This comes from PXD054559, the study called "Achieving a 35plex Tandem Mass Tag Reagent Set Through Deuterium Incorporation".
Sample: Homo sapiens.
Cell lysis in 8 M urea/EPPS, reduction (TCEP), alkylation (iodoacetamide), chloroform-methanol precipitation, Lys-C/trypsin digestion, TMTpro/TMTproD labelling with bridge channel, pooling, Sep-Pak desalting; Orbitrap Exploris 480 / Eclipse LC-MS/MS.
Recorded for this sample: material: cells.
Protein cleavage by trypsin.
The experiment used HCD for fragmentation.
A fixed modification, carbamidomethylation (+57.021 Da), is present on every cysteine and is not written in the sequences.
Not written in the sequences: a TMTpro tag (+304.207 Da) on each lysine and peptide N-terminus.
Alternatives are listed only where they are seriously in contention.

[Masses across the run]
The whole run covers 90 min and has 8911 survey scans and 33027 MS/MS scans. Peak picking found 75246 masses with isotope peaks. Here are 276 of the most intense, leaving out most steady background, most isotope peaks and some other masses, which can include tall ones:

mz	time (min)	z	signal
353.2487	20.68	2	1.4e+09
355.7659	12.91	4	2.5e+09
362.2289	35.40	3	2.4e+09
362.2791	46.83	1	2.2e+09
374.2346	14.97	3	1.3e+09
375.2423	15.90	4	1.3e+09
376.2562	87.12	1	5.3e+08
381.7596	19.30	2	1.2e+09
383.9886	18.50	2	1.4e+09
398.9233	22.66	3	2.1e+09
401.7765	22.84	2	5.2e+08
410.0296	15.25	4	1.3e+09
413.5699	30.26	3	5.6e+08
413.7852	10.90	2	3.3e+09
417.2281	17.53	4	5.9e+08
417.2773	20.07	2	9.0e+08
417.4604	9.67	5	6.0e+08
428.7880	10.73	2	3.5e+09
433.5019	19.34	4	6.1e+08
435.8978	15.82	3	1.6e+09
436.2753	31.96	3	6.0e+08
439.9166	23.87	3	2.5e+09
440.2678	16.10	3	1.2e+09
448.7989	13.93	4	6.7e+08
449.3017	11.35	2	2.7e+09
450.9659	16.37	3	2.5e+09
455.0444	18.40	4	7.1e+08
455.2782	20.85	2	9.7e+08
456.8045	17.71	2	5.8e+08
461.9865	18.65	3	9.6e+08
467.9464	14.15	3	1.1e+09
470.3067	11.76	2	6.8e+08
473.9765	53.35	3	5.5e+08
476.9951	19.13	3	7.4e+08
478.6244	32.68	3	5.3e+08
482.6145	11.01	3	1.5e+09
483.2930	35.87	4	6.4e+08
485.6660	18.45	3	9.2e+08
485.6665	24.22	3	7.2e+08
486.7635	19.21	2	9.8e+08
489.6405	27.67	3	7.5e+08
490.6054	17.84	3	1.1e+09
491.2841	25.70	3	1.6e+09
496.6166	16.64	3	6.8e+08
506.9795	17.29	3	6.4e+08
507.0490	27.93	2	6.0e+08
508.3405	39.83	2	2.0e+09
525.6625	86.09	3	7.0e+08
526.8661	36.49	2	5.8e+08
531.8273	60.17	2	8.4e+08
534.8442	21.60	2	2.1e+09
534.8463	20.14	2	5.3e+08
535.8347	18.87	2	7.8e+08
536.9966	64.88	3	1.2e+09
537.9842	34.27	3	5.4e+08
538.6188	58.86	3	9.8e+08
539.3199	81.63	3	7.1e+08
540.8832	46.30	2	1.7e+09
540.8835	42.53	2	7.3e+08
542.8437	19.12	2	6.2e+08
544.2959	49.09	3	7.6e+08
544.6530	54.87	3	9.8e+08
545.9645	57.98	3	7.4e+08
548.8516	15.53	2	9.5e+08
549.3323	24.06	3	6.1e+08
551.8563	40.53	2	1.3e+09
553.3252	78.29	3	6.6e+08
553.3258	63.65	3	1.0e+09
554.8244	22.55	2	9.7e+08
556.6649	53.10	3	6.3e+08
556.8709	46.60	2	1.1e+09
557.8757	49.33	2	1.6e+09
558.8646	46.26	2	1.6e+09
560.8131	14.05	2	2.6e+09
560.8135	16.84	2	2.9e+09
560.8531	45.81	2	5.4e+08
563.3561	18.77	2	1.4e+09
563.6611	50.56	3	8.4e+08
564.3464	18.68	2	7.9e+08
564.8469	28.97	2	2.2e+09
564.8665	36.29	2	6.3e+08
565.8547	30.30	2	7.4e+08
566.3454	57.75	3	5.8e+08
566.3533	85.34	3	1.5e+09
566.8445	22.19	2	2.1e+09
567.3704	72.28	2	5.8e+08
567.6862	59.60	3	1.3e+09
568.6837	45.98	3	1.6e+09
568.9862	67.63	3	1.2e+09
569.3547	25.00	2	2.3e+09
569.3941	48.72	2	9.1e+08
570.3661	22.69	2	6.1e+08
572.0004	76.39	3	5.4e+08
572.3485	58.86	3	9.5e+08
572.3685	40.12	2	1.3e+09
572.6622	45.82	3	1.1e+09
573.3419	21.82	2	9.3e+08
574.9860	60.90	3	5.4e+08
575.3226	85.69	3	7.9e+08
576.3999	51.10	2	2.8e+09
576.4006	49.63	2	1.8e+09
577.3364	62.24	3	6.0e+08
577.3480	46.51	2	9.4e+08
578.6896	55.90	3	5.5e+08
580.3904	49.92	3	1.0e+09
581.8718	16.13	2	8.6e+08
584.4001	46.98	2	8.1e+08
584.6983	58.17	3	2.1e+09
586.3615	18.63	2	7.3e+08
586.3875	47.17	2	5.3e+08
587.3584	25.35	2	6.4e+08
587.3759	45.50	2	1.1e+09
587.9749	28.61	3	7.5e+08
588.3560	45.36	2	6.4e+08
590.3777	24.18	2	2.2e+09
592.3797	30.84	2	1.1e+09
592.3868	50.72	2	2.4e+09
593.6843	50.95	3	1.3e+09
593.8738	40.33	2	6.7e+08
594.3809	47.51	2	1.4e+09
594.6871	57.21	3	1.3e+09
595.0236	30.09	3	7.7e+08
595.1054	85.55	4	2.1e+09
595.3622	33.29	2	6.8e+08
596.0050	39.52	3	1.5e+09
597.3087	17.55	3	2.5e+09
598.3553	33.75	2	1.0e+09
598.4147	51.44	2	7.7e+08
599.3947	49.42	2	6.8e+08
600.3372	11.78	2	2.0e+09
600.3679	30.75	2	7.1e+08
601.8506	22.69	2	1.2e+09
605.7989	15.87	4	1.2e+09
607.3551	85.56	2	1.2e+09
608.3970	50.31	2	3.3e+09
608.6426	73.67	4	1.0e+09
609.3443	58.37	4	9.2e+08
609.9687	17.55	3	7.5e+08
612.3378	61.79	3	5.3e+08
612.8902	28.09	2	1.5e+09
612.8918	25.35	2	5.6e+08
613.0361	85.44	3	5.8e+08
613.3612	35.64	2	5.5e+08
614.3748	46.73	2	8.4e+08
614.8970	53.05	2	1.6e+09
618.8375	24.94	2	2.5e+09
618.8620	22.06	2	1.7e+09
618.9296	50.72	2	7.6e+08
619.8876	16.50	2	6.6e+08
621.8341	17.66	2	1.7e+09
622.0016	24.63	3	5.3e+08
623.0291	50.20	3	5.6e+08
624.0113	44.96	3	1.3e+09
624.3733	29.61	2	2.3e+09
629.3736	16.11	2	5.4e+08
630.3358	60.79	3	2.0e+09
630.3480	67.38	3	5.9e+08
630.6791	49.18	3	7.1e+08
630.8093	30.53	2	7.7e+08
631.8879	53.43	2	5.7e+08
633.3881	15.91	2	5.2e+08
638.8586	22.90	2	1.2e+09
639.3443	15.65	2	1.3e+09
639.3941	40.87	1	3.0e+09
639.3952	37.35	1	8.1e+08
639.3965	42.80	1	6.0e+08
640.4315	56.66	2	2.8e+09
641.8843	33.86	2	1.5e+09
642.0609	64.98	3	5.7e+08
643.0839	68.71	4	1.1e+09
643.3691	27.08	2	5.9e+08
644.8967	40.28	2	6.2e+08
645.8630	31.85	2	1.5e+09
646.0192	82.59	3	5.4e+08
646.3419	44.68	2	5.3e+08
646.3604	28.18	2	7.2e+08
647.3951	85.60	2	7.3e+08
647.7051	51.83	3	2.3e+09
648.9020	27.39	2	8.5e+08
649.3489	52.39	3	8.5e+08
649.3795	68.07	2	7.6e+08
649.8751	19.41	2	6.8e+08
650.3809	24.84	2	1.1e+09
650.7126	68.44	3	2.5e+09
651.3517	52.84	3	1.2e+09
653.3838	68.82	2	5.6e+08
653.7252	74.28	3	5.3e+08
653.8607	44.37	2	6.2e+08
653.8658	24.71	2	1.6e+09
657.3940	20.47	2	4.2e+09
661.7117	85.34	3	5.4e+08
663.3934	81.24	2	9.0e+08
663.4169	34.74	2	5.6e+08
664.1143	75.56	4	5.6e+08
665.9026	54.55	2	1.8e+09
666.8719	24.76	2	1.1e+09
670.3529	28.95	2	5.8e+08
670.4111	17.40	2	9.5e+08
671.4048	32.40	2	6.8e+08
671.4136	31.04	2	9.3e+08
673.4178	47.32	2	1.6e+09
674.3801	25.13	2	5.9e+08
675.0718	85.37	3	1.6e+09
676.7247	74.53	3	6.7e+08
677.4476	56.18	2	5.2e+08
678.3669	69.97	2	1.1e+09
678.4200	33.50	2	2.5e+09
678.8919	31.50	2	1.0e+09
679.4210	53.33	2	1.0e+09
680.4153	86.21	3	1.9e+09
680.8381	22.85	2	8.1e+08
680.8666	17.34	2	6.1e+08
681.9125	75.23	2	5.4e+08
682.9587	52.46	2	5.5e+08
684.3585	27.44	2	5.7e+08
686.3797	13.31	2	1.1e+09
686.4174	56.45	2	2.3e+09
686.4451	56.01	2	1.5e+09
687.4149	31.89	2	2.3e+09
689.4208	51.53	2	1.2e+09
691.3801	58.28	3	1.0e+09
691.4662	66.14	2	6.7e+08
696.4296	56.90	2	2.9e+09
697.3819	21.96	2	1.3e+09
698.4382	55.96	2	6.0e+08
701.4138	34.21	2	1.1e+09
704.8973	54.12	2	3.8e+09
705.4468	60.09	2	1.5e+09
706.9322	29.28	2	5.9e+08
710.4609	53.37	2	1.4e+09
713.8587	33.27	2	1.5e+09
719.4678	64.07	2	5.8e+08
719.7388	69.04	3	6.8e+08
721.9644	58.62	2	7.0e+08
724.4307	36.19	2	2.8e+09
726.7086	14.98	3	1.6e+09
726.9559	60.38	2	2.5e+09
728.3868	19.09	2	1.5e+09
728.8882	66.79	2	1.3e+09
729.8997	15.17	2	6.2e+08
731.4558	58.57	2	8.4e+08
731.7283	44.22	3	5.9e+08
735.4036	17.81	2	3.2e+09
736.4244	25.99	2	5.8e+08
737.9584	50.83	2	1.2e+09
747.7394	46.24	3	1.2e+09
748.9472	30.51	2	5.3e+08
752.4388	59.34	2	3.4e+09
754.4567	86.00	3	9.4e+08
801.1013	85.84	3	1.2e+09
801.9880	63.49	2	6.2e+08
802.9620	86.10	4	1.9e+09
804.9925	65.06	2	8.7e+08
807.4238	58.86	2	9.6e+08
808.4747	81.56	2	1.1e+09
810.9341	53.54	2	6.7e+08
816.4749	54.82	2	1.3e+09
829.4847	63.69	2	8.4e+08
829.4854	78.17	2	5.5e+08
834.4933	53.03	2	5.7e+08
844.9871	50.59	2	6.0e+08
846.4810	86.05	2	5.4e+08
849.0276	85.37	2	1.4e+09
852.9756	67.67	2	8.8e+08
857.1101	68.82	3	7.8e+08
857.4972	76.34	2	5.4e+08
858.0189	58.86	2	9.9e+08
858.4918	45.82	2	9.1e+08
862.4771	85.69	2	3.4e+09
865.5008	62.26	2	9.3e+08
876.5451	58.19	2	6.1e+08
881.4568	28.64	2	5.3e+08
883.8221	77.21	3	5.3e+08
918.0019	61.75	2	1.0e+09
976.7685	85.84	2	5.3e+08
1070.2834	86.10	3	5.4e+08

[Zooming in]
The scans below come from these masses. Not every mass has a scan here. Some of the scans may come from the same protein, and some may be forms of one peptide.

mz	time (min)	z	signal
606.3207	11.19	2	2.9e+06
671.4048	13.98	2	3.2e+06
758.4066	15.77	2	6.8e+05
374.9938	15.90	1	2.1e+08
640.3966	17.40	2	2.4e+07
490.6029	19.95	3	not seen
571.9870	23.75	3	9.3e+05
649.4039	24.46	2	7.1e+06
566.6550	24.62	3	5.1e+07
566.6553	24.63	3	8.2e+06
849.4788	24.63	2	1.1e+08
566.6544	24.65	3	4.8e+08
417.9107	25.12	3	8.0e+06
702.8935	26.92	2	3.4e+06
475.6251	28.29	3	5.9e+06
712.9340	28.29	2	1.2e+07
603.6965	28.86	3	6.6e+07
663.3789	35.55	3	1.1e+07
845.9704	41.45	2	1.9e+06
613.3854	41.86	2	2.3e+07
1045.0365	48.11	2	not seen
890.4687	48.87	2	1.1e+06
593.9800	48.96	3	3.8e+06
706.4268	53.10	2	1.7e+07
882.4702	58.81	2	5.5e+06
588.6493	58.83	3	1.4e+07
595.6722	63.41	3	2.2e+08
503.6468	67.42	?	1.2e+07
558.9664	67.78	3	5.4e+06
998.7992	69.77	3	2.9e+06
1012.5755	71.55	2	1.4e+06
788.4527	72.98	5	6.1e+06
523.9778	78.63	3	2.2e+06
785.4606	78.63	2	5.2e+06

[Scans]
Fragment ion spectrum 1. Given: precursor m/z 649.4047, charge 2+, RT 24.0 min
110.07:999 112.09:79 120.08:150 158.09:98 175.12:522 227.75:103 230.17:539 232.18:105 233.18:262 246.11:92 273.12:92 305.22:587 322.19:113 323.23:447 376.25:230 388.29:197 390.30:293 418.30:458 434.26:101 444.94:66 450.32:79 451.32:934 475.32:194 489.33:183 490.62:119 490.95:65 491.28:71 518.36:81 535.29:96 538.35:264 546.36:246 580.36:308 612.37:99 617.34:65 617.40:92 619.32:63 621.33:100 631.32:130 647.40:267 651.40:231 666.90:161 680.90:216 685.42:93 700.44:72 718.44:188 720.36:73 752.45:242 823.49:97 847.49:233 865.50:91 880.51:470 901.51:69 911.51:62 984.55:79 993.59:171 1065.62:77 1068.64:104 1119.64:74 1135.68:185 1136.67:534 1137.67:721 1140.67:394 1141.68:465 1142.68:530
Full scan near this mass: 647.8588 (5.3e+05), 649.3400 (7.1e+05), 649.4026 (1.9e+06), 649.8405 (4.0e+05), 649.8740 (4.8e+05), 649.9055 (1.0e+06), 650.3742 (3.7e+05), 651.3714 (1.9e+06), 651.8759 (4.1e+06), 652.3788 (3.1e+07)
Ranked matches:
* LGATAEK: near certain
Protein: Vinculin (VCL, P18206)
Assignments: 305.22 is cleaved tag; 390.30 is a1; 418.30 is b1; 451.32 is y1; 475.32 is b2; 518.36 is a3; 546.36 is b3; 580.36 is y2; 647.40 is b4; 651.40 is y3; 700.44 is b5-H2O; 718.44 is b5; 752.45 is y4; 823.49 is y5; 847.49 is b6; 880.51 is y6

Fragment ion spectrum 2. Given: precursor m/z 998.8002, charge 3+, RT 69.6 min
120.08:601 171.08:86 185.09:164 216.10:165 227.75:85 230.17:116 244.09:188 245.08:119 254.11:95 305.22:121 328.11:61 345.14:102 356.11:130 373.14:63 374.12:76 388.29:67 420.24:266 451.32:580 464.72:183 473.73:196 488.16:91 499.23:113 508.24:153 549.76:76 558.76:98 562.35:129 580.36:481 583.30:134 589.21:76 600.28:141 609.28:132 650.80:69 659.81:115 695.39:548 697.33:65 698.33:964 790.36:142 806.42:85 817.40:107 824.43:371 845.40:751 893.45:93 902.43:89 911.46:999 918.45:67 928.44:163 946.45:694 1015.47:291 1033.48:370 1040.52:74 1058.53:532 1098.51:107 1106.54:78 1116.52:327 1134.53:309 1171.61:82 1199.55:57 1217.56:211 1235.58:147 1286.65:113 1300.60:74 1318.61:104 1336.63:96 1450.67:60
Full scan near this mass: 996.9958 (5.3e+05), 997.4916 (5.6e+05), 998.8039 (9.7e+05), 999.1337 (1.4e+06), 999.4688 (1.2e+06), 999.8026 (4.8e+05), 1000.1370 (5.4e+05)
Ranked matches:
* DYDFTSTTTNEEDLFSEDEK: near certain
Protein: Cysteine protease ATG4C (ATG4C, Q96DT6)
Assignments: 120.08 is F immonium; 216.10 is int TN; 244.09 is int NE; 245.08 is int ED; 305.22 is cleaved tag; 345.14 is int TNE; 373.14 is int NEE; 420.24 is b1; 451.32 is y1; 488.16 is int NEED; 562.35 is y2-H2O; 580.36 is y2; 583.30 is b2; 695.39 is y3; 698.33 is b3; 806.42 is y4-H2O; 817.40 is a4; 824.43 is y4; 845.40 is b4; 893.45 is y5-H2O; 911.46 is y5; 918.45 is a5; 928.44 is b5-H2O; 946.45 is b5; 1015.47 is b6-H2O; 1033.48 is b6; 1040.52 is y6-H2O; 1058.53 is y6; 1106.54 is a7; 1116.52 is b7-H2O; 1134.53 is b7; 1171.61 is y7; 1217.56 is b8-H2O; 1235.58 is b8; 1286.65 is y8; 1318.61 is b9-H2O; 1336.63 is b9; 1450.67 is b10

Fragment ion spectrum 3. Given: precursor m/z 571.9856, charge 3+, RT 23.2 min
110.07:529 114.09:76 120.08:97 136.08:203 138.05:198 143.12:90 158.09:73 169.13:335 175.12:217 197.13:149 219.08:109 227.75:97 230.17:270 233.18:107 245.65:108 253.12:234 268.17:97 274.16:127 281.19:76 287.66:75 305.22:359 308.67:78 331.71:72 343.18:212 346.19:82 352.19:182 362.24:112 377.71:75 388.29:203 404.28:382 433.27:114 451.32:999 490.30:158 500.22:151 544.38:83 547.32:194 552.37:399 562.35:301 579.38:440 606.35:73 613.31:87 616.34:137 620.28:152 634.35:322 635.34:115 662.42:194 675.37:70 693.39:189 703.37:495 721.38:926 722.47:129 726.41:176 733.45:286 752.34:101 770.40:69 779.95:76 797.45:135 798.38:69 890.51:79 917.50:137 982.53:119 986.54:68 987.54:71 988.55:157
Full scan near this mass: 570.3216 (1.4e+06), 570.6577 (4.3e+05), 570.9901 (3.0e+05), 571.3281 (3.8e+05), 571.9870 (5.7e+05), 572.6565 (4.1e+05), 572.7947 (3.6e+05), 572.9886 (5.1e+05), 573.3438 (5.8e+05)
Ranked matches:
* GQGSSPVAM(ox)QK: near certain
Protein: Vinculin (VCL, P18206)
Assignments: 268.17 is int PVA; 305.22 is cleaved tag; 362.24 is b1; 451.32 is y1; 490.30 is b2; 547.32 is b3; 562.35 is y2-NH3; 579.38 is y2; 606.35 is a4; 616.34 is b4-H2O; 634.35 is b4; 662.42 is y3-CH4SO; 693.39 is a5; 703.37 is b5-H2O; 721.38 is b5; 726.41 is y3; 733.45 is y4-CH4SO; 797.45 is y4; 917.50 is b7; 988.55 is b8

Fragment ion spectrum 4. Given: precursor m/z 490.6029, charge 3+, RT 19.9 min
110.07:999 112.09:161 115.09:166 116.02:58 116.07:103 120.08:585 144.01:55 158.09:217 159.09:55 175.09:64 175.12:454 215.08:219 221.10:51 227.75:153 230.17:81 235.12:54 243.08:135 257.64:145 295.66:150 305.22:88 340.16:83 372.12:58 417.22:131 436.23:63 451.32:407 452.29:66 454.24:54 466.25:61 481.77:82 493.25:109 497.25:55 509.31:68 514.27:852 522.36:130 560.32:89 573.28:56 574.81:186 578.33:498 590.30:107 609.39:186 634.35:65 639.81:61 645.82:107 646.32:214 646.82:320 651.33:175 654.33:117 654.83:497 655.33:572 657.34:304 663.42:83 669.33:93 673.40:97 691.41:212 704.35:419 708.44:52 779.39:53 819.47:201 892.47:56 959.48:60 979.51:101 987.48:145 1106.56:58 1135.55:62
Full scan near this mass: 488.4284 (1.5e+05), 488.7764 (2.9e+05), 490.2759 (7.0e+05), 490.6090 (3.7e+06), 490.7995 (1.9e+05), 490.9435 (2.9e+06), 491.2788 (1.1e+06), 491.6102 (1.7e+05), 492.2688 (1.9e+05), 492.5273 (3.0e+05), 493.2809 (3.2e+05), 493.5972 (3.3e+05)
Ranked matches:
* WSIQHPGGQR: near certain
Protein: Acyl-CoA 6-desaturase (FADS2, O95864)
Assignments: 110.07 is H immonium; 112.09 is R-NH3 immonium; 158.09 is y1-NH3; 159.09 is W immonium; 175.12 is y1; 257.64 is y5++; 305.22 is cleaved tag; 340.16 is int PGGQ; 417.22 is y4; 497.25 is y5-NH3; 514.27 is y5; 560.32 is b2-H2O; 578.33 is b2; 651.33 is y6; 663.42 is a3; 673.40 is b3-H2O; 691.41 is b3; 779.39 is y7; 819.47 is b4; 892.47 is y8; 979.51 is y9

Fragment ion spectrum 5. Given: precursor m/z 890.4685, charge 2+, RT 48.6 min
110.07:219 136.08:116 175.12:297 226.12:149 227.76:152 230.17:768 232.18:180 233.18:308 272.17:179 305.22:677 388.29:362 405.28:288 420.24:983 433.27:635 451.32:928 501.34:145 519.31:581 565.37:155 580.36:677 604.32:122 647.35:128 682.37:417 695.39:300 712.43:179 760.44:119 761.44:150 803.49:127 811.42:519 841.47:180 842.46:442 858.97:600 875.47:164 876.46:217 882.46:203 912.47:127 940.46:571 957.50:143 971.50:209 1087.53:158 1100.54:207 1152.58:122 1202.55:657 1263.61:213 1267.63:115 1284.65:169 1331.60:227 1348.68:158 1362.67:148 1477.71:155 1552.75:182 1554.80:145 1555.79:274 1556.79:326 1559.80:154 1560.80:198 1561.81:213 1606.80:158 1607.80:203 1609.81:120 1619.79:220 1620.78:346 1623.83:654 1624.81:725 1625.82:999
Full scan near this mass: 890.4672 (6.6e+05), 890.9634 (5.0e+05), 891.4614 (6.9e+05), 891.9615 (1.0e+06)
Ranked matches:
* QMM(ox)IDEFNK: toss-up
* QM(ox)MIDEFNK: long shot
These differ only in where the modification sits.
Protein: Kinesin-like protein KIF23 (KIF23, Q02241)
Assignments (first sequence): 305.22 is cleaved tag; 405.28 is a1; 433.27 is b1; 451.32 is y1; 565.37 is y2; 712.43 is y3; 760.44 is b4-CH4SO; 841.47 is y4; 875.47 is b5-CH4SO

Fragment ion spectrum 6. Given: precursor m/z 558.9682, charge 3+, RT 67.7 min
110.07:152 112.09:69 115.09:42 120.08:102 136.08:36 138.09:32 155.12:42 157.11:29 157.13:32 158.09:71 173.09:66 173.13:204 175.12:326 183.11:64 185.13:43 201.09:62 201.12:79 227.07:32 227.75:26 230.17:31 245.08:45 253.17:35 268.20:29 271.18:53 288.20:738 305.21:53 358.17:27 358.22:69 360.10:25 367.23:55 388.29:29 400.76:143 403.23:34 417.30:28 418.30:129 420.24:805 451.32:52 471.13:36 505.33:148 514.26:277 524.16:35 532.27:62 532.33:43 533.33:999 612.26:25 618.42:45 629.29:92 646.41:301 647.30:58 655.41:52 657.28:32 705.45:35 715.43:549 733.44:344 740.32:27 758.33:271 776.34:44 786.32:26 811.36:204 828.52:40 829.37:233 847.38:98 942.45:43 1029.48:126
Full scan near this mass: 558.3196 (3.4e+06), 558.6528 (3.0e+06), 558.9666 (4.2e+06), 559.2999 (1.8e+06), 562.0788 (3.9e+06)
Ranked matches: unknown

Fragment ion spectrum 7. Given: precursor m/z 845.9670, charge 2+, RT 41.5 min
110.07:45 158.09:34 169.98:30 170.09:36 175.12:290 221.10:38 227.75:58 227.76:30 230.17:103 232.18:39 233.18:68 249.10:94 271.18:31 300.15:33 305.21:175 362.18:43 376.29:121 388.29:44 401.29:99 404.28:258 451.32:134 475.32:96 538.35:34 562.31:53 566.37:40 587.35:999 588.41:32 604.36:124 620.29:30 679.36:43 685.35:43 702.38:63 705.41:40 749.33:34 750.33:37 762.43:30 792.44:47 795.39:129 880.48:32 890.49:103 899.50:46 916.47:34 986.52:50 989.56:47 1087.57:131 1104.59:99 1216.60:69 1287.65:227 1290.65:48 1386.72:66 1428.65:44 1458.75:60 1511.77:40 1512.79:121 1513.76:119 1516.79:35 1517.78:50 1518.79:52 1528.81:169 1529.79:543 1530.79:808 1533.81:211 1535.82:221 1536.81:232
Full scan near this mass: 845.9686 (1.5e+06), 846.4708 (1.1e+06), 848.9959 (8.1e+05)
Ranked matches:
* VAETGQVDGELIR: near certain
Protein: Microtubule cross-linking factor 1 (MTCL1, Q9Y4B5)
Assignments: 158.09 is y1-NH3; 175.12 is y1; 271.18 is y2-NH3; 300.15 is int GEL; 305.21 is cleaved tag; 376.29 is a1; 401.29 is y3; 404.28 is b1; 475.32 is b2; 587.35 is y5; 604.36 is b3; 685.35 is y6-NH3; 702.38 is y6; 705.41 is b4; 762.43 is b5; 890.49 is b6; 986.52 is y9; 989.56 is b7; 1087.57 is y10; 1104.59 is b8; 1216.60 is y11; 1287.65 is y12; 1290.65 is b10; 1386.72 is b11-NH3

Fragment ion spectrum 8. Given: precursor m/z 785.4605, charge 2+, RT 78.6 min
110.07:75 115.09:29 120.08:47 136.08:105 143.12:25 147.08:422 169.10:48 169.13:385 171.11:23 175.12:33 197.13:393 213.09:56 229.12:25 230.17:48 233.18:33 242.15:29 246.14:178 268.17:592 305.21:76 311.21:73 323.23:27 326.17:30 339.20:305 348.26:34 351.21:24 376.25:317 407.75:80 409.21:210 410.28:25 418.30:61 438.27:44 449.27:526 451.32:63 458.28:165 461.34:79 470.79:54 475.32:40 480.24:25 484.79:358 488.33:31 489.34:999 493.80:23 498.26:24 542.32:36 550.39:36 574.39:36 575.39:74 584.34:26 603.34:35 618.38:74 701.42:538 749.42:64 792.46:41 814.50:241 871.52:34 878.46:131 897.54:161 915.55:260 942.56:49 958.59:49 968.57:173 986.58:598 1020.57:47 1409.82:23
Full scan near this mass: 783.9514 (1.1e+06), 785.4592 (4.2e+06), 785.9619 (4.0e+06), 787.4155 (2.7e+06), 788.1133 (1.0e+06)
Ranked matches:
* AIPDLTAPVAAVQ: near certain
Protein: Vinculin (VCL, P18206)
Assignments: 143.12 is int VA-CO; 147.08 is y1; 169.10 is int AP; 169.13 is int PV-CO; 171.11 is int VA; 197.13 is int PV; 213.09 is int PD; 229.12 is y2-NH3; 242.15 is int VAA; 246.14 is y2; 268.17 is int APV; 305.21 is cleaved tag; 326.17 is int IPD; 339.20 is int APVA; 348.26 is a1; 376.25 is b1; 438.27 is int PVAAV; 461.34 is a2; 489.34 is b2; 498.26 is int PDLTA; 584.34 is y6; 701.42 is b4; 814.50 is b5; 897.54 is b6-H2O; 915.55 is b6; 958.59 is a7; 968.57 is b7-H2O; 986.58 is b7

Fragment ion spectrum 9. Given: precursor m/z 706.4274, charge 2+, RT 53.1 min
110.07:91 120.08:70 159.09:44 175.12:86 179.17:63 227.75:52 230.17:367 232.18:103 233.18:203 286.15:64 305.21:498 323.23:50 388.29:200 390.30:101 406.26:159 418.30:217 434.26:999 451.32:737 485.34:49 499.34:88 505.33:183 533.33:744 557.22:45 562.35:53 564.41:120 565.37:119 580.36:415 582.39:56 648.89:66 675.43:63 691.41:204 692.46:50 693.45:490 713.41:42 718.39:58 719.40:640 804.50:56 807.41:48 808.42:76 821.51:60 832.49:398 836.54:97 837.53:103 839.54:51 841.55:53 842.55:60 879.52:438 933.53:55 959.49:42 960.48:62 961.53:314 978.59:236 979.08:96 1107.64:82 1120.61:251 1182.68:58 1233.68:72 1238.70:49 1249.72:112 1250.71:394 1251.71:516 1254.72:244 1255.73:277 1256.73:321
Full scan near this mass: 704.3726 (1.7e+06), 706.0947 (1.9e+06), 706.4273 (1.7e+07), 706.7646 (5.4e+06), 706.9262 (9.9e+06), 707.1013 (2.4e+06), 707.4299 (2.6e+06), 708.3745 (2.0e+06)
Ranked matches: not identified

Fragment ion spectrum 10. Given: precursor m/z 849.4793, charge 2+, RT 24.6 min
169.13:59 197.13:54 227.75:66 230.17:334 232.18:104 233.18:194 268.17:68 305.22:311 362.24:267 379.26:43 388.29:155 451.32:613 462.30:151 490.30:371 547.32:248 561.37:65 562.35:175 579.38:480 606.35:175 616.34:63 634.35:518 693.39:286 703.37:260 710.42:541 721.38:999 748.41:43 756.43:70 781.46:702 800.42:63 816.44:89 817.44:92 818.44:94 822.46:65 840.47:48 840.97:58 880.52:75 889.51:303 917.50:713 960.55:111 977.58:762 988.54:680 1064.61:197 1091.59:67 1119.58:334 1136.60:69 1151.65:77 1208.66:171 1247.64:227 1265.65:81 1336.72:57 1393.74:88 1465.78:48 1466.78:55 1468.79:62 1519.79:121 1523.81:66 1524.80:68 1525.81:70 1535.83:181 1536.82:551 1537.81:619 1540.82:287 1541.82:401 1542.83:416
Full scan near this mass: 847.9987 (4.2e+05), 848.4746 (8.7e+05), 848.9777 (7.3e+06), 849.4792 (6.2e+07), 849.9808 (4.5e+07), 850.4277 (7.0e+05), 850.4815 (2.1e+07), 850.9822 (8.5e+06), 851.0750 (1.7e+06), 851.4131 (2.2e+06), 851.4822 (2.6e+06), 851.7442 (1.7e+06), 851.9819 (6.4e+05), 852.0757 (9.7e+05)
Compared with scan 3, the neutral mass is about 15.99 Da lighter. Recurring here: scan 3's b2, b3, b4, b5, b7, b8, y1 and y2. Shifted by that mass: scan 3's y3 to 710.42, y4 to 781.46.
Ranked matches:
* GQGSSPVAMQK: near certain
Protein: Vinculin (VCL, P18206)
Assignments: 169.13 is int PV-CO; 197.13 is int PV; 268.17 is int PVA; 305.22 is cleaved tag; 362.24 is b1; 451.32 is y1; 462.30 is a2; 490.30 is b2; 547.32 is b3; 561.37 is y2-H2O; 562.35 is y2-NH3; 579.38 is y2; 606.35 is a4; 616.34 is b4-H2O; 634.35 is b4; 693.39 is y3-NH3; 703.37 is b5-H2O; 710.42 is y3; 721.38 is b5; 781.46 is y4; 800.42 is b6-H2O; 818.44 is b6; 840.47 is precursor-H2O++; 840.97 is precursor-NH3++; 880.52 is y5; 889.51 is a7; 917.50 is b7; 960.55 is y6-NH3; 977.58 is y6; 988.54 is b8; 1064.61 is y7; 1091.59 is a9; 1119.58 is b9; 1151.65 is y8; 1208.66 is y9; 1247.64 is b10; 1336.72 is y10

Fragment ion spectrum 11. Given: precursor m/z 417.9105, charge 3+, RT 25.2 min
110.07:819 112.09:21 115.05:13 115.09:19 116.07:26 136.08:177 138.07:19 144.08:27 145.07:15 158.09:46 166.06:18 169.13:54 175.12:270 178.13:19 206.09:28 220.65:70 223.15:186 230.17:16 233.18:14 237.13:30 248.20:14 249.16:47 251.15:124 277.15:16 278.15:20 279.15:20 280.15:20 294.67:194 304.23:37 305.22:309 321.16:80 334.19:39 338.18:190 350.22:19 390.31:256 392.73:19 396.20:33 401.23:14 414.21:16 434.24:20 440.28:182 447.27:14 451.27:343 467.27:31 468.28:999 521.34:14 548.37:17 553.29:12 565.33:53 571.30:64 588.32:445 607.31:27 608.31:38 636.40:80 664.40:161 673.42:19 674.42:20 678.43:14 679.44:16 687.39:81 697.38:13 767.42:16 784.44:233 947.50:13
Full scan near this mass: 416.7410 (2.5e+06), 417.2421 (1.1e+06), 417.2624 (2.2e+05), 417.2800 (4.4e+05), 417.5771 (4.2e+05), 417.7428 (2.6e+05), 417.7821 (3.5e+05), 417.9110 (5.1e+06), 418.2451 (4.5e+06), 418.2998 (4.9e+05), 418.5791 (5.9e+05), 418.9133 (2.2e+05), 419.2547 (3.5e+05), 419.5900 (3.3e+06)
Ranked matches:
* YPVHIYR: near certain
Protein: DNA repair and recombination protein RAD54B (RAD54B, Q9Y620)
Assignments: 110.07 is H immonium; 112.09 is R-NH3 immonium; 136.08 is Y immonium; 158.09 is y1-NH3; 175.12 is y1; 223.15 is int HI-CO; 237.13 is int VH; 249.16 is int IY-CO; 251.15 is int HI; 277.15 is int IY; 294.67 is y4++; 305.22 is cleaved tag; 321.16 is y2-NH3; 334.19 is int PVH; 338.18 is y2; 350.22 is int VHI; 392.73 is y6++; 401.23 is b4++; 414.21 is int HIY; 434.24 is y3-NH3; 440.28 is a1; 447.27 is int PVHI; 451.27 is y3; 468.28 is b1; 565.33 is b2; 571.30 is y4-NH3; 588.32 is y4; 636.40 is a3; 664.40 is b3; 687.39 is y5; 767.42 is y6-NH3; 784.44 is y6

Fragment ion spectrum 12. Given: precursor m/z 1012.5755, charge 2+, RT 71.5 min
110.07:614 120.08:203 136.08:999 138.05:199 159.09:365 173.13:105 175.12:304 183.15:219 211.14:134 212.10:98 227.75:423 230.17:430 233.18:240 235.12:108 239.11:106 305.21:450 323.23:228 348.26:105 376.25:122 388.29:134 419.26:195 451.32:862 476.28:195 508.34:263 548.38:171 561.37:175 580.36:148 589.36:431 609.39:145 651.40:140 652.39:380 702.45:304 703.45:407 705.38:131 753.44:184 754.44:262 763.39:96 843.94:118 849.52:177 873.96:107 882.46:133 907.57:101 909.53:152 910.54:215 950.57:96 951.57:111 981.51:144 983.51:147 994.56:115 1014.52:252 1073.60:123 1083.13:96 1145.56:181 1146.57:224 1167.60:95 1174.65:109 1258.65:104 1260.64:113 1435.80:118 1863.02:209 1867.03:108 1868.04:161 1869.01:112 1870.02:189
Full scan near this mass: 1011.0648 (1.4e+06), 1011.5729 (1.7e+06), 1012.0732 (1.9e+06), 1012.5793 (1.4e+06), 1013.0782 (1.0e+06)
Ranked matches:
* NGLLFTYGVTGSGK picked at isotope +2: very likely
Protein: Kinesin-like protein KIF23 (KIF23, Q02241)
Assignments: 120.08 is F immonium; 136.08 is Y immonium; 305.21 is cleaved tag; 419.26 is b1; 451.32 is y1; 476.28 is b2; 508.34 is y2; 561.37 is a3; 589.36 is b3; 652.39 is y4; 702.45 is b4; 703.45 is b4 iso1; 753.44 is y5; 754.44 is y5 iso1; 849.52 is b5; 909.53 is y7; 910.54 is y7 iso1; 950.57 is b6; 951.57 is b6 iso1

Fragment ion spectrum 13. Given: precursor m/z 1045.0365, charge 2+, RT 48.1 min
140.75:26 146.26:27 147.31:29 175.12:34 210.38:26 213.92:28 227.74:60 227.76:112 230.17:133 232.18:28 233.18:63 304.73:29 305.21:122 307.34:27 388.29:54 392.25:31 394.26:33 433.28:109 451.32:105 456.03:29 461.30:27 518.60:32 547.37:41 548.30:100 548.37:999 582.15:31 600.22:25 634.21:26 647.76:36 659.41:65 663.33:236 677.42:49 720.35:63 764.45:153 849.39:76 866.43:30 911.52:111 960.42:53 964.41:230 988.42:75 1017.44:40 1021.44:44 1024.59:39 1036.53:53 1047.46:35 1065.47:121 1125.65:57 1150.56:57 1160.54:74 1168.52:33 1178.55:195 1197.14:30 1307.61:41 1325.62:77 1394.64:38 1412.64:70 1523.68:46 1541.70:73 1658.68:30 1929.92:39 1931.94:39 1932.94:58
Ranked matches:
* QDDGEDTLFSEPK: near certain
Protein: Uncharacterized protein C1orf198 (C1orf198, Q9H425)
Assignments: 305.21 is cleaved tag; 433.28 is b1; 451.32 is y1; 548.30 is b2; 548.37 is y2; 659.41 is y3-H2O; 663.33 is b3; 677.42 is y3; 720.35 is b4; 764.45 is y4; 849.39 is b5; 911.52 is y5; 964.41 is b6; 1024.59 is y6; 1036.53 is precursor-NH3++; 1047.46 is b7-H2O; 1065.47 is b7; 1125.65 is y7; 1150.56 is a8; 1160.54 is b8-H2O; 1178.55 is b8; 1307.61 is b9-H2O; 1325.62 is b9; 1394.64 is b10-H2O; 1412.64 is b10; 1523.68 is b11-H2O; 1541.70 is b11

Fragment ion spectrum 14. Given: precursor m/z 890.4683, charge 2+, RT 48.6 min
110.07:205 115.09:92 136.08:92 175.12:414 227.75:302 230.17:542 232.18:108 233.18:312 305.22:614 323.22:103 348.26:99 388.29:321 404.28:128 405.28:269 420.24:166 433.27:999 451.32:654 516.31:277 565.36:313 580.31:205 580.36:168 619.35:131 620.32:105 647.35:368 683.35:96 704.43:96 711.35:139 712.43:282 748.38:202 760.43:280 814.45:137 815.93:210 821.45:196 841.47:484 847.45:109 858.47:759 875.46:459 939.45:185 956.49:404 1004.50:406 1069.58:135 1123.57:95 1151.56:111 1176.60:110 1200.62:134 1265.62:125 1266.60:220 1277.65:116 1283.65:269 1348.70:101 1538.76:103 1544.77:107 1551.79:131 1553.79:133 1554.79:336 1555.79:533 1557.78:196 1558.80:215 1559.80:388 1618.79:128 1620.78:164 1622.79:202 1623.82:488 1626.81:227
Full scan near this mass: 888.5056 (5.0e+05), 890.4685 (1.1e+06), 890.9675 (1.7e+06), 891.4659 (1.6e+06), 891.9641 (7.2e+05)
Ranked matches:
* QM(ox)MIDEFNK: near certain
Protein: Kinesin-like protein KIF23 (KIF23, Q02241)
Assignments: 305.22 is cleaved tag; 405.28 is a1; 433.27 is b1; 451.32 is y1; 516.31 is b2-CH4SO; 565.36 is y2; 580.31 is b2; 647.35 is b3-CH4SO; 683.35 is a3; 711.35 is b3; 712.43 is y3; 760.43 is b4-CH4SO; 841.47 is y4; 858.47 is precursor-CH4SO++; 875.46 is b5-CH4SO; 939.45 is b5; 956.49 is y5; 1004.50 is b6-CH4SO; 1069.58 is y6; 1200.62 is y7

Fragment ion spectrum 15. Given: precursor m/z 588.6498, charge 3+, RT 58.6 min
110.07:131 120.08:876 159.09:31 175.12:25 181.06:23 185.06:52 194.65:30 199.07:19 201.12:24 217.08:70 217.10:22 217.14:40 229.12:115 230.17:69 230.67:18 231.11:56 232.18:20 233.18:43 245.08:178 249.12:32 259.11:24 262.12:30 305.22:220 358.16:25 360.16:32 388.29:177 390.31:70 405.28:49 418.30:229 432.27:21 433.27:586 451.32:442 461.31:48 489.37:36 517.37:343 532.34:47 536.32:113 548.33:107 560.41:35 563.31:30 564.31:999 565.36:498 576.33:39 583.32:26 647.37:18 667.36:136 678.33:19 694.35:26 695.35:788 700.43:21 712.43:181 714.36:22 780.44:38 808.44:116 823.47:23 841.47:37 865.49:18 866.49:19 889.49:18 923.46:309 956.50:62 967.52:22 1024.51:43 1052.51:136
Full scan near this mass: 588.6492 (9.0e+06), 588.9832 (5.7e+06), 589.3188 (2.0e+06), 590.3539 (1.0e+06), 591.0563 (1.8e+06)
Relative to scan 14, this peptide measures about 15.99 Da lighter. The peaks in common include that scan's b1, y1, y2, y3, y4 and y5. Shifted by that mass: that scan's b2 to 564.31, b3 to 695.35, b5 to 923.46.
Ranked matches:
* QMMIDEFNK: near certain
Protein: Kinesin-like protein KIF23 (KIF23, Q02241)
Assignments: 120.08 is F immonium; 201.12 is int ID-CO; 217.08 is int DE-CO; 229.12 is int ID; 245.08 is int DE; 262.12 is int FN; 305.22 is cleaved tag; 358.16 is int IDE; 360.16 is int MID; 405.28 is a1; 433.27 is b1; 451.32 is y1; 536.32 is a2; 548.33 is y2-NH3; 564.31 is b2; 565.36 is y2; 667.36 is a3; 678.33 is b3-NH3; 695.35 is b3; 712.43 is y3; 780.44 is a4; 808.44 is b4; 823.47 is y4-H2O; 841.47 is y4; 923.46 is b5; 956.50 is y5; 1024.51 is a6; 1052.51 is b6

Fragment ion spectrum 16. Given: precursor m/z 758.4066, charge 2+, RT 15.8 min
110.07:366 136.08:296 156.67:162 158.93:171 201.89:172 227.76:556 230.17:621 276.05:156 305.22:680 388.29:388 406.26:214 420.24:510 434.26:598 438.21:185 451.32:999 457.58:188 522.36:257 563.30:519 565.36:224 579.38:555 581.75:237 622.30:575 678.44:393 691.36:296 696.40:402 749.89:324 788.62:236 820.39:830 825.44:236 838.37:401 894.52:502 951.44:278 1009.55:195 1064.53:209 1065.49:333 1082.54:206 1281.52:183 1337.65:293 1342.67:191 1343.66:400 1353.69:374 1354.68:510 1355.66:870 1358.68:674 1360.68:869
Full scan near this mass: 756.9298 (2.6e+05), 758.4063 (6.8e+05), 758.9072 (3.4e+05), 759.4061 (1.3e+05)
Ranked matches:
* EEQEMNK: very likely
Protein: BRCA1-associated protein (BRAP, Q7Z569)
Assignments: 305.22 is cleaved tag; 406.26 is a1; 434.26 is b1; 451.32 is y1; 563.30 is b2; 565.36 is y2; 691.36 is b3; 696.40 is y3; 749.89 is precursor-NH3++; 820.39 is b4; 825.44 is y4; 951.44 is b5; 1064.53 is y6-H2O; 1065.49 is b6; 1082.54 is y6

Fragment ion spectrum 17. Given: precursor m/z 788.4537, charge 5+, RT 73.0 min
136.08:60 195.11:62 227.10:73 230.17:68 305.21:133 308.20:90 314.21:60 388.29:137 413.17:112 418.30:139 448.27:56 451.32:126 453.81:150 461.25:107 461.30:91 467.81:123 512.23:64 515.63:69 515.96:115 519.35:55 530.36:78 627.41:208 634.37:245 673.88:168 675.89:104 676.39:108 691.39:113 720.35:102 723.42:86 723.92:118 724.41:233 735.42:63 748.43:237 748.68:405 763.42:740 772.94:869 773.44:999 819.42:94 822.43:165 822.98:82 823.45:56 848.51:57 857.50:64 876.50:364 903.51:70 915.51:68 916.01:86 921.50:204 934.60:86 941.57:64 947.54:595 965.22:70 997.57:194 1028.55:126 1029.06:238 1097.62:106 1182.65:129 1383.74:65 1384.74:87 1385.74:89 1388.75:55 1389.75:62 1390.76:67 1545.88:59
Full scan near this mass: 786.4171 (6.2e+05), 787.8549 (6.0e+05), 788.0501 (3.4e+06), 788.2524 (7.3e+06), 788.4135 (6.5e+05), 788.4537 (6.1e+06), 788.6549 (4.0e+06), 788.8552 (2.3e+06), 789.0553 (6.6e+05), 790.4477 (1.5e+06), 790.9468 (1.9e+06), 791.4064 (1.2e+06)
Ranked matches:
* LTDELAPPKPPLPEGEVPPPRPPPPEEK picked at isotope +2: near certain
Protein: Vinculin (VCL, P18206)
Assignments: 305.21 is cleaved tag; 308.20 is int PPL; 413.17 is int PEGE; 418.30 is b1; 448.27 is int PPPR; 451.32 is y1; 512.23 is int PEGEV; 515.63 is y11+++; 515.96 is y11+++ iso1; 519.35 is b2; 627.41 is int PPK; 634.37 is b3; 675.89 is y9++; 676.39 is y9++ iso1; 691.39 is y3-H2O; 724.41 is y10++; 735.42 is a4; 763.42 is b4; 772.94 is y11++; 773.44 is y11++ iso1; 848.51 is a5; 876.50 is b5; 903.51 is y5; 915.51 is y14++; 916.01 is y14++ iso1; 934.60 is int PPKPPL; 947.54 is b6; 1028.55 is y16++; 1029.06 is y16++ iso1; 1097.62 is y7

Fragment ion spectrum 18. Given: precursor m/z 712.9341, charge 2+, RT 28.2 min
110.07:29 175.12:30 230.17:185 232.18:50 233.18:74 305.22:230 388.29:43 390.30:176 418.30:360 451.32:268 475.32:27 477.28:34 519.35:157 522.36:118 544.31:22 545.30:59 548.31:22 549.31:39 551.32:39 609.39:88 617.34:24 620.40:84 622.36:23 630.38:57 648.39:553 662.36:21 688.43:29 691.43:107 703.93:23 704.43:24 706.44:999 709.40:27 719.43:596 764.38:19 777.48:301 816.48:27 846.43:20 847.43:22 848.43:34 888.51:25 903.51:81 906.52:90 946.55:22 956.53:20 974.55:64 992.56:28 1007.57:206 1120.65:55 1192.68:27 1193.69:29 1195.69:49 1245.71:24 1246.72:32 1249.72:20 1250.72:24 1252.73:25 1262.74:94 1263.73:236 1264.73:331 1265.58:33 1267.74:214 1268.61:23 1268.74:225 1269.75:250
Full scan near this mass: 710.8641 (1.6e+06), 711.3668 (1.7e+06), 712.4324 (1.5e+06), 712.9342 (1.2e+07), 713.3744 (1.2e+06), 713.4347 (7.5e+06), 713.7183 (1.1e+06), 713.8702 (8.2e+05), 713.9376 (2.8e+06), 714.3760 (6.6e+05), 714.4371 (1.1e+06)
Ranked matches:
* LTEAPSAK: near certain
Protein: M-phase phosphoprotein 8 (MPHOSPH8, Q99549)
Assignments: 305.22 is cleaved tag; 390.30 is a1; 418.30 is b1; 451.32 is y1; 519.35 is b2; 522.36 is y2; 609.39 is y3; 620.40 is a3; 630.38 is b3-H2O; 648.39 is b3; 688.43 is y4-H2O; 691.43 is a4; 703.93 is precursor-H2O++; 704.43 is precursor-H2O++ iso1; 706.44 is y4; 719.43 is b4; 777.48 is y5; 816.48 is b5; 888.51 is y6-H2O; 903.51 is b6; 906.52 is y6; 946.55 is a7; 956.53 is b7-H2O; 974.55 is b7; 1007.57 is y7

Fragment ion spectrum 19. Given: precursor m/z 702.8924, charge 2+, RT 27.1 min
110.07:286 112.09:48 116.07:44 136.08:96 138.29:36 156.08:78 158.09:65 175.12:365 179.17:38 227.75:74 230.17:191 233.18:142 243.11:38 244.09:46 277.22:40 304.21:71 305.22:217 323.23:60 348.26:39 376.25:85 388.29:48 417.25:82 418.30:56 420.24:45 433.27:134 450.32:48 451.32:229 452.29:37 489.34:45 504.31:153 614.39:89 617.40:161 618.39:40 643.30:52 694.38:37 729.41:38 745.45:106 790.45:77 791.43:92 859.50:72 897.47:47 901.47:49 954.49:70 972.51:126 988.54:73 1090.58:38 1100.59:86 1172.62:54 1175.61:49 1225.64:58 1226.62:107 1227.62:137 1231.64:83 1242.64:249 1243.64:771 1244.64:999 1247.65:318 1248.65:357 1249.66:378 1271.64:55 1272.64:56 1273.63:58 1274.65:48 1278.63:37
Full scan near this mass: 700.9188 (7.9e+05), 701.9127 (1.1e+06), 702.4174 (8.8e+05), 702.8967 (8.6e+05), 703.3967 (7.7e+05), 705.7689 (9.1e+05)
Ranked matches:
* QALQNELER: near certain
Protein: Microtubule cross-linking factor 1 (MTCL1, Q9Y4B5)
Assignments: 112.09 is R-NH3 immonium; 158.09 is y1-NH3; 175.12 is y1; 305.22 is cleaved tag; 417.25 is y3; 433.27 is b1; 504.31 is b2; 617.40 is b3; 643.30 is y5-NH3; 694.38 is precursor-NH3++; 745.45 is b4; 859.50 is b5; 901.47 is y7; 954.49 is y8-H2O; 972.51 is y8; 988.54 is b6

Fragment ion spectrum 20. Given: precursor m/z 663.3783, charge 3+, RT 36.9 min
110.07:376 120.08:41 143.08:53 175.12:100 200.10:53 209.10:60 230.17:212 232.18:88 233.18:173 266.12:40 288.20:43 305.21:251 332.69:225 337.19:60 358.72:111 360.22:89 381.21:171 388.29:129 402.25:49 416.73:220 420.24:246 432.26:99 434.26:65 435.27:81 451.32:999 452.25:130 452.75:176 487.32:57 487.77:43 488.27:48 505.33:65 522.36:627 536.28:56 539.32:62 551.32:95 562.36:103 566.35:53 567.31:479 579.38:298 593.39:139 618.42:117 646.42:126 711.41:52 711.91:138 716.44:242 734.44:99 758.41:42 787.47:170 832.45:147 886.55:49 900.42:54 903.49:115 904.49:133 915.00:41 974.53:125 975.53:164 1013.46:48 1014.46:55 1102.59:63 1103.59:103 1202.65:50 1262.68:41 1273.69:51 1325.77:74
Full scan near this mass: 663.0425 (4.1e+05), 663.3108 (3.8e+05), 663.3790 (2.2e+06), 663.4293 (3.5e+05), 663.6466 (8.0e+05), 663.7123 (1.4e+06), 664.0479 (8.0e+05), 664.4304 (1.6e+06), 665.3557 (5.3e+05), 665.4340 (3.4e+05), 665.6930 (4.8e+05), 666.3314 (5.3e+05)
Ranked matches:
* DFPPAAAQVAHQK: near certain
Protein: Death-associated protein 1 (DAP, P51397)
Assignments: 110.07 is H immonium; 120.08 is F immonium; 143.08 is int AA; 200.10 is int AQ; 209.10 is int AH; 266.12 is int HQ; 305.21 is cleaved tag; 337.19 is int PPAA; 358.72 is y3++; 420.24 is b1; 435.27 is y5-NH3++; 451.32 is y1; 536.28 is int PPAAAQ; 539.32 is a2; 562.36 is y2-NH3; 567.31 is b2; 579.38 is y2; 711.41 is y11++; 716.44 is y3; 787.47 is y4; 832.45 is b5; 886.55 is y5; 903.49 is b6; 974.53 is b7; 1102.59 is b8

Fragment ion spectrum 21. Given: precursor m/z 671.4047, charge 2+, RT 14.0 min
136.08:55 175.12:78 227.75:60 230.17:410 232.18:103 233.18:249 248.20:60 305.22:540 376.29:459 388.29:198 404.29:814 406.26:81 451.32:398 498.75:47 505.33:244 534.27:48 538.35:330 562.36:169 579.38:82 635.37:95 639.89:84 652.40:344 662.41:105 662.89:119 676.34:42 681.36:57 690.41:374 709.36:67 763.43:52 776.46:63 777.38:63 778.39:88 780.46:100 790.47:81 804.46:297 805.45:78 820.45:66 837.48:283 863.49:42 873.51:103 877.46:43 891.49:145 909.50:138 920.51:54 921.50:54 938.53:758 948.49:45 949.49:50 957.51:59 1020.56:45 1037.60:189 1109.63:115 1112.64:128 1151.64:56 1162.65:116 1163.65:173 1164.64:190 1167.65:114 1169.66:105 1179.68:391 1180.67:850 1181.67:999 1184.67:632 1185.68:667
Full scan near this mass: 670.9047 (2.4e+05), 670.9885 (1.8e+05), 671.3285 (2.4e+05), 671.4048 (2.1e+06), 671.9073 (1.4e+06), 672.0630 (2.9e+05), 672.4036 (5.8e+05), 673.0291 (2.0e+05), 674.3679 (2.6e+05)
Ranked matches:
* VTGQNSK: near certain
Protein: Probable ATP-dependent RNA helicase DDX52 (DDX52, Q9Y2R4)
Assignments: 305.22 is cleaved tag; 376.29 is a1; 404.29 is b1; 451.32 is y1; 505.33 is b2; 538.35 is y2; 562.36 is b3; 635.37 is y3-NH3; 652.40 is y3; 662.89 is precursor-NH3++; 690.41 is b4; 763.43 is y4-NH3; 776.46 is a5; 780.46 is y4; 804.46 is b5; 820.45 is y5-NH3; 837.48 is y5; 891.49 is b6; 920.51 is y6-H2O; 921.50 is y6-NH3; 938.53 is y6

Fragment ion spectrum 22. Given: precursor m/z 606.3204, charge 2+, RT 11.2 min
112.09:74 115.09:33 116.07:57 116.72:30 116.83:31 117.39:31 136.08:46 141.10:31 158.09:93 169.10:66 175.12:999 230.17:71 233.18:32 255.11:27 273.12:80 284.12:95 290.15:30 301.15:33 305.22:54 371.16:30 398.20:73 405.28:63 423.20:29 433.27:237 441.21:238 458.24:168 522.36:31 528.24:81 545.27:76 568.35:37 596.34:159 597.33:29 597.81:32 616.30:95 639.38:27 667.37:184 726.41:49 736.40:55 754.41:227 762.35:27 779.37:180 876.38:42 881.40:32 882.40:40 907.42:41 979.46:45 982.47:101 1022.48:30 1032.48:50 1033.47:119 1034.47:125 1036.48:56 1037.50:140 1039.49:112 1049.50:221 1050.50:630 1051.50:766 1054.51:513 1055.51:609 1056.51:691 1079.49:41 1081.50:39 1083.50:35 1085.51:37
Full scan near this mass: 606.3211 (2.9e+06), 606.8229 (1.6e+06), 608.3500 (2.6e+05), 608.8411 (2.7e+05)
Ranked matches:
* QYASPADR: near certain
Protein: 18S rRNA aminocarboxypropyltransferase (TSR3, Q9UJK0)
Assignments: 112.09 is R-NH3 immonium; 136.08 is Y immonium; 158.09 is y1-NH3; 175.12 is y1; 273.12 is y2-NH3; 284.12 is int PAD; 290.15 is y2; 305.22 is cleaved tag; 371.16 is int SPAD; 405.28 is a1; 433.27 is b1; 441.21 is y4-NH3; 458.24 is y4; 528.24 is y5-NH3; 545.27 is y5; 568.35 is a2; 596.34 is b2; 597.81 is precursor-NH3++; 616.30 is y6; 639.38 is a3; 667.37 is b3; 726.41 is a4; 736.40 is b4-H2O; 754.41 is b4; 762.35 is y7-NH3; 779.37 is y7

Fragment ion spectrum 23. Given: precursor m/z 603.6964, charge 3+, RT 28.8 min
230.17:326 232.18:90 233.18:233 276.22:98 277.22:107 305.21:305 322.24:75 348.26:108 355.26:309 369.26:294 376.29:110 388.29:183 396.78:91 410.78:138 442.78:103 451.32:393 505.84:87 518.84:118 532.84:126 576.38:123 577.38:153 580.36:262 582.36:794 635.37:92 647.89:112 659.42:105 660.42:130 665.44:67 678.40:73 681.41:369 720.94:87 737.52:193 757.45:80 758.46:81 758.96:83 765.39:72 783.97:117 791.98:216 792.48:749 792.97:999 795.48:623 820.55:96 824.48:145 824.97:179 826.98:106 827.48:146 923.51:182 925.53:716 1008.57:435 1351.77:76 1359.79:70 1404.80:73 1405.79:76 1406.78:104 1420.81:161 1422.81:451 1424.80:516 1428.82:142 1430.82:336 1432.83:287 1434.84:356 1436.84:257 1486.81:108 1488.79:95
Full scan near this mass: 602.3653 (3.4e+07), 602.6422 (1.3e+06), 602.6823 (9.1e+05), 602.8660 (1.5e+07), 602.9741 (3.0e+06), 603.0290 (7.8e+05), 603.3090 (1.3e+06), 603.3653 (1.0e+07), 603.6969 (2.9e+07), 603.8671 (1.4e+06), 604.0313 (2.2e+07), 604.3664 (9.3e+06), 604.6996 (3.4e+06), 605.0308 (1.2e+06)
Ranked matches:
* KM(ox)PFTEK: near certain
Protein: X-ray repair cross-complementing protein 6 (XRCC6, P12956)
Assignments: 305.21 is cleaved tag; 369.26 is b1++; 442.78 is b2++; 451.32 is y1; 580.36 is y2; 582.36 is precursor-CH4SO+++; 681.41 is y3; 737.52 is b1; 820.55 is b2-CH4SO; 925.53 is y5; 1008.57 is y6-CH4SO

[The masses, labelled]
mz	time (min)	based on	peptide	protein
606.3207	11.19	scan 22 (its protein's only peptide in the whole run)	QYASPADR	TSR3 (rests on one peptide)
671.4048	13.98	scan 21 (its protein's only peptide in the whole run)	VTGQNSK	DDX52 (rests on one peptide)
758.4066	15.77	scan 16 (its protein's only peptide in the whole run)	EEQEMNK	BRAP (rests on one peptide)
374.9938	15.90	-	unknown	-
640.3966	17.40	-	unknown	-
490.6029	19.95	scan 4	WSIQHPGGQR	FADS2
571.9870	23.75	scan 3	GQGSSPVAM(ox)QK	VCL
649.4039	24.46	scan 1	LGATAEK	VCL
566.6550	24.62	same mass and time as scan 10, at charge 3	GQGSSPVAMQK	VCL
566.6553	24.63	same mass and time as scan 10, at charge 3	GQGSSPVAMQK	VCL
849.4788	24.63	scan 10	GQGSSPVAMQK	VCL
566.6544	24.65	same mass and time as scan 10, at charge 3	GQGSSPVAMQK	VCL
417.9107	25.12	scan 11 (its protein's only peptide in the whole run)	YPVHIYR	RAD54B (rests on one peptide)
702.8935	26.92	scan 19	QALQNELER	MTCL1
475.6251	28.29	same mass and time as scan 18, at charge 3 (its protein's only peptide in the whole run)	LTEAPSAK	MPHOSPH8 (rests on one peptide)
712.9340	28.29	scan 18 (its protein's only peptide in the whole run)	LTEAPSAK	MPHOSPH8 (rests on one peptide)
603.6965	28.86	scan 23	KM(ox)PFTEK	XRCC6
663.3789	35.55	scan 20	DFPPAAAQVAHQK	DAP
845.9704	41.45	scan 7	VAETGQVDGELIR	MTCL1
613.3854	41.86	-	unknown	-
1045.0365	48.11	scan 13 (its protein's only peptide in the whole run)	QDDGEDTLFSEPK	C1orf198 (rests on one peptide)
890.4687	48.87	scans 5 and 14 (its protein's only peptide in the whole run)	QM(ox)MIDEFNK	KIF23 (rests on one peptide)
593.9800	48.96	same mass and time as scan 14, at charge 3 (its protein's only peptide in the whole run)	QM(ox)MIDEFNK	KIF23 (rests on one peptide)
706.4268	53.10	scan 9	unknown	-
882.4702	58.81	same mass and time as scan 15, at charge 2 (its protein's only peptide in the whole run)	QMMIDEFNK	KIF23 (rests on one peptide)
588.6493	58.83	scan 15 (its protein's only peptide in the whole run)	QMMIDEFNK	KIF23 (rests on one peptide)
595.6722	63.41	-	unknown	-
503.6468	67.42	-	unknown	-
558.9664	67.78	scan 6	unknown	-
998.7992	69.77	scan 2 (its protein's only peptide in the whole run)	DYDFTSTTTNEEDLFSEDEK	ATG4C (rests on one peptide)
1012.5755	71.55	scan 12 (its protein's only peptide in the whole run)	NGLLFTYGVTGSGK picked at isotope +2	KIF23 (rests on one peptide)
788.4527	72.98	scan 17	LTDELAPPKPPLPEGEVPPPRPPPPEEK picked at isotope +2	VCL
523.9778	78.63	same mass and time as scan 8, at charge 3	AIPDLTAPVAAVQ	VCL
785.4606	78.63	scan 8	AIPDLTAPVAAVQ	VCL

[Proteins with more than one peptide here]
- Scans 1, 3, 8, 10 and 17: 4 peptides of Vinculin (VCL, P18206). These scans cover residues 36-48, 342-352, 640-646 and 854-881 of its 1134 residues.
- Scans 5, 12, 14 and 15: 2 peptides of Kinesin-like protein KIF23 (KIF23, Q02241). These scans cover residues 105-118 and 509-517 of its 960 residues.
- Scans 7 and 19: 2 peptides of Microtubule cross-linking factor 1 (MTCL1, Q9Y4B5). These scans cover residues 407-419 and 468-476 of its 1905 residues.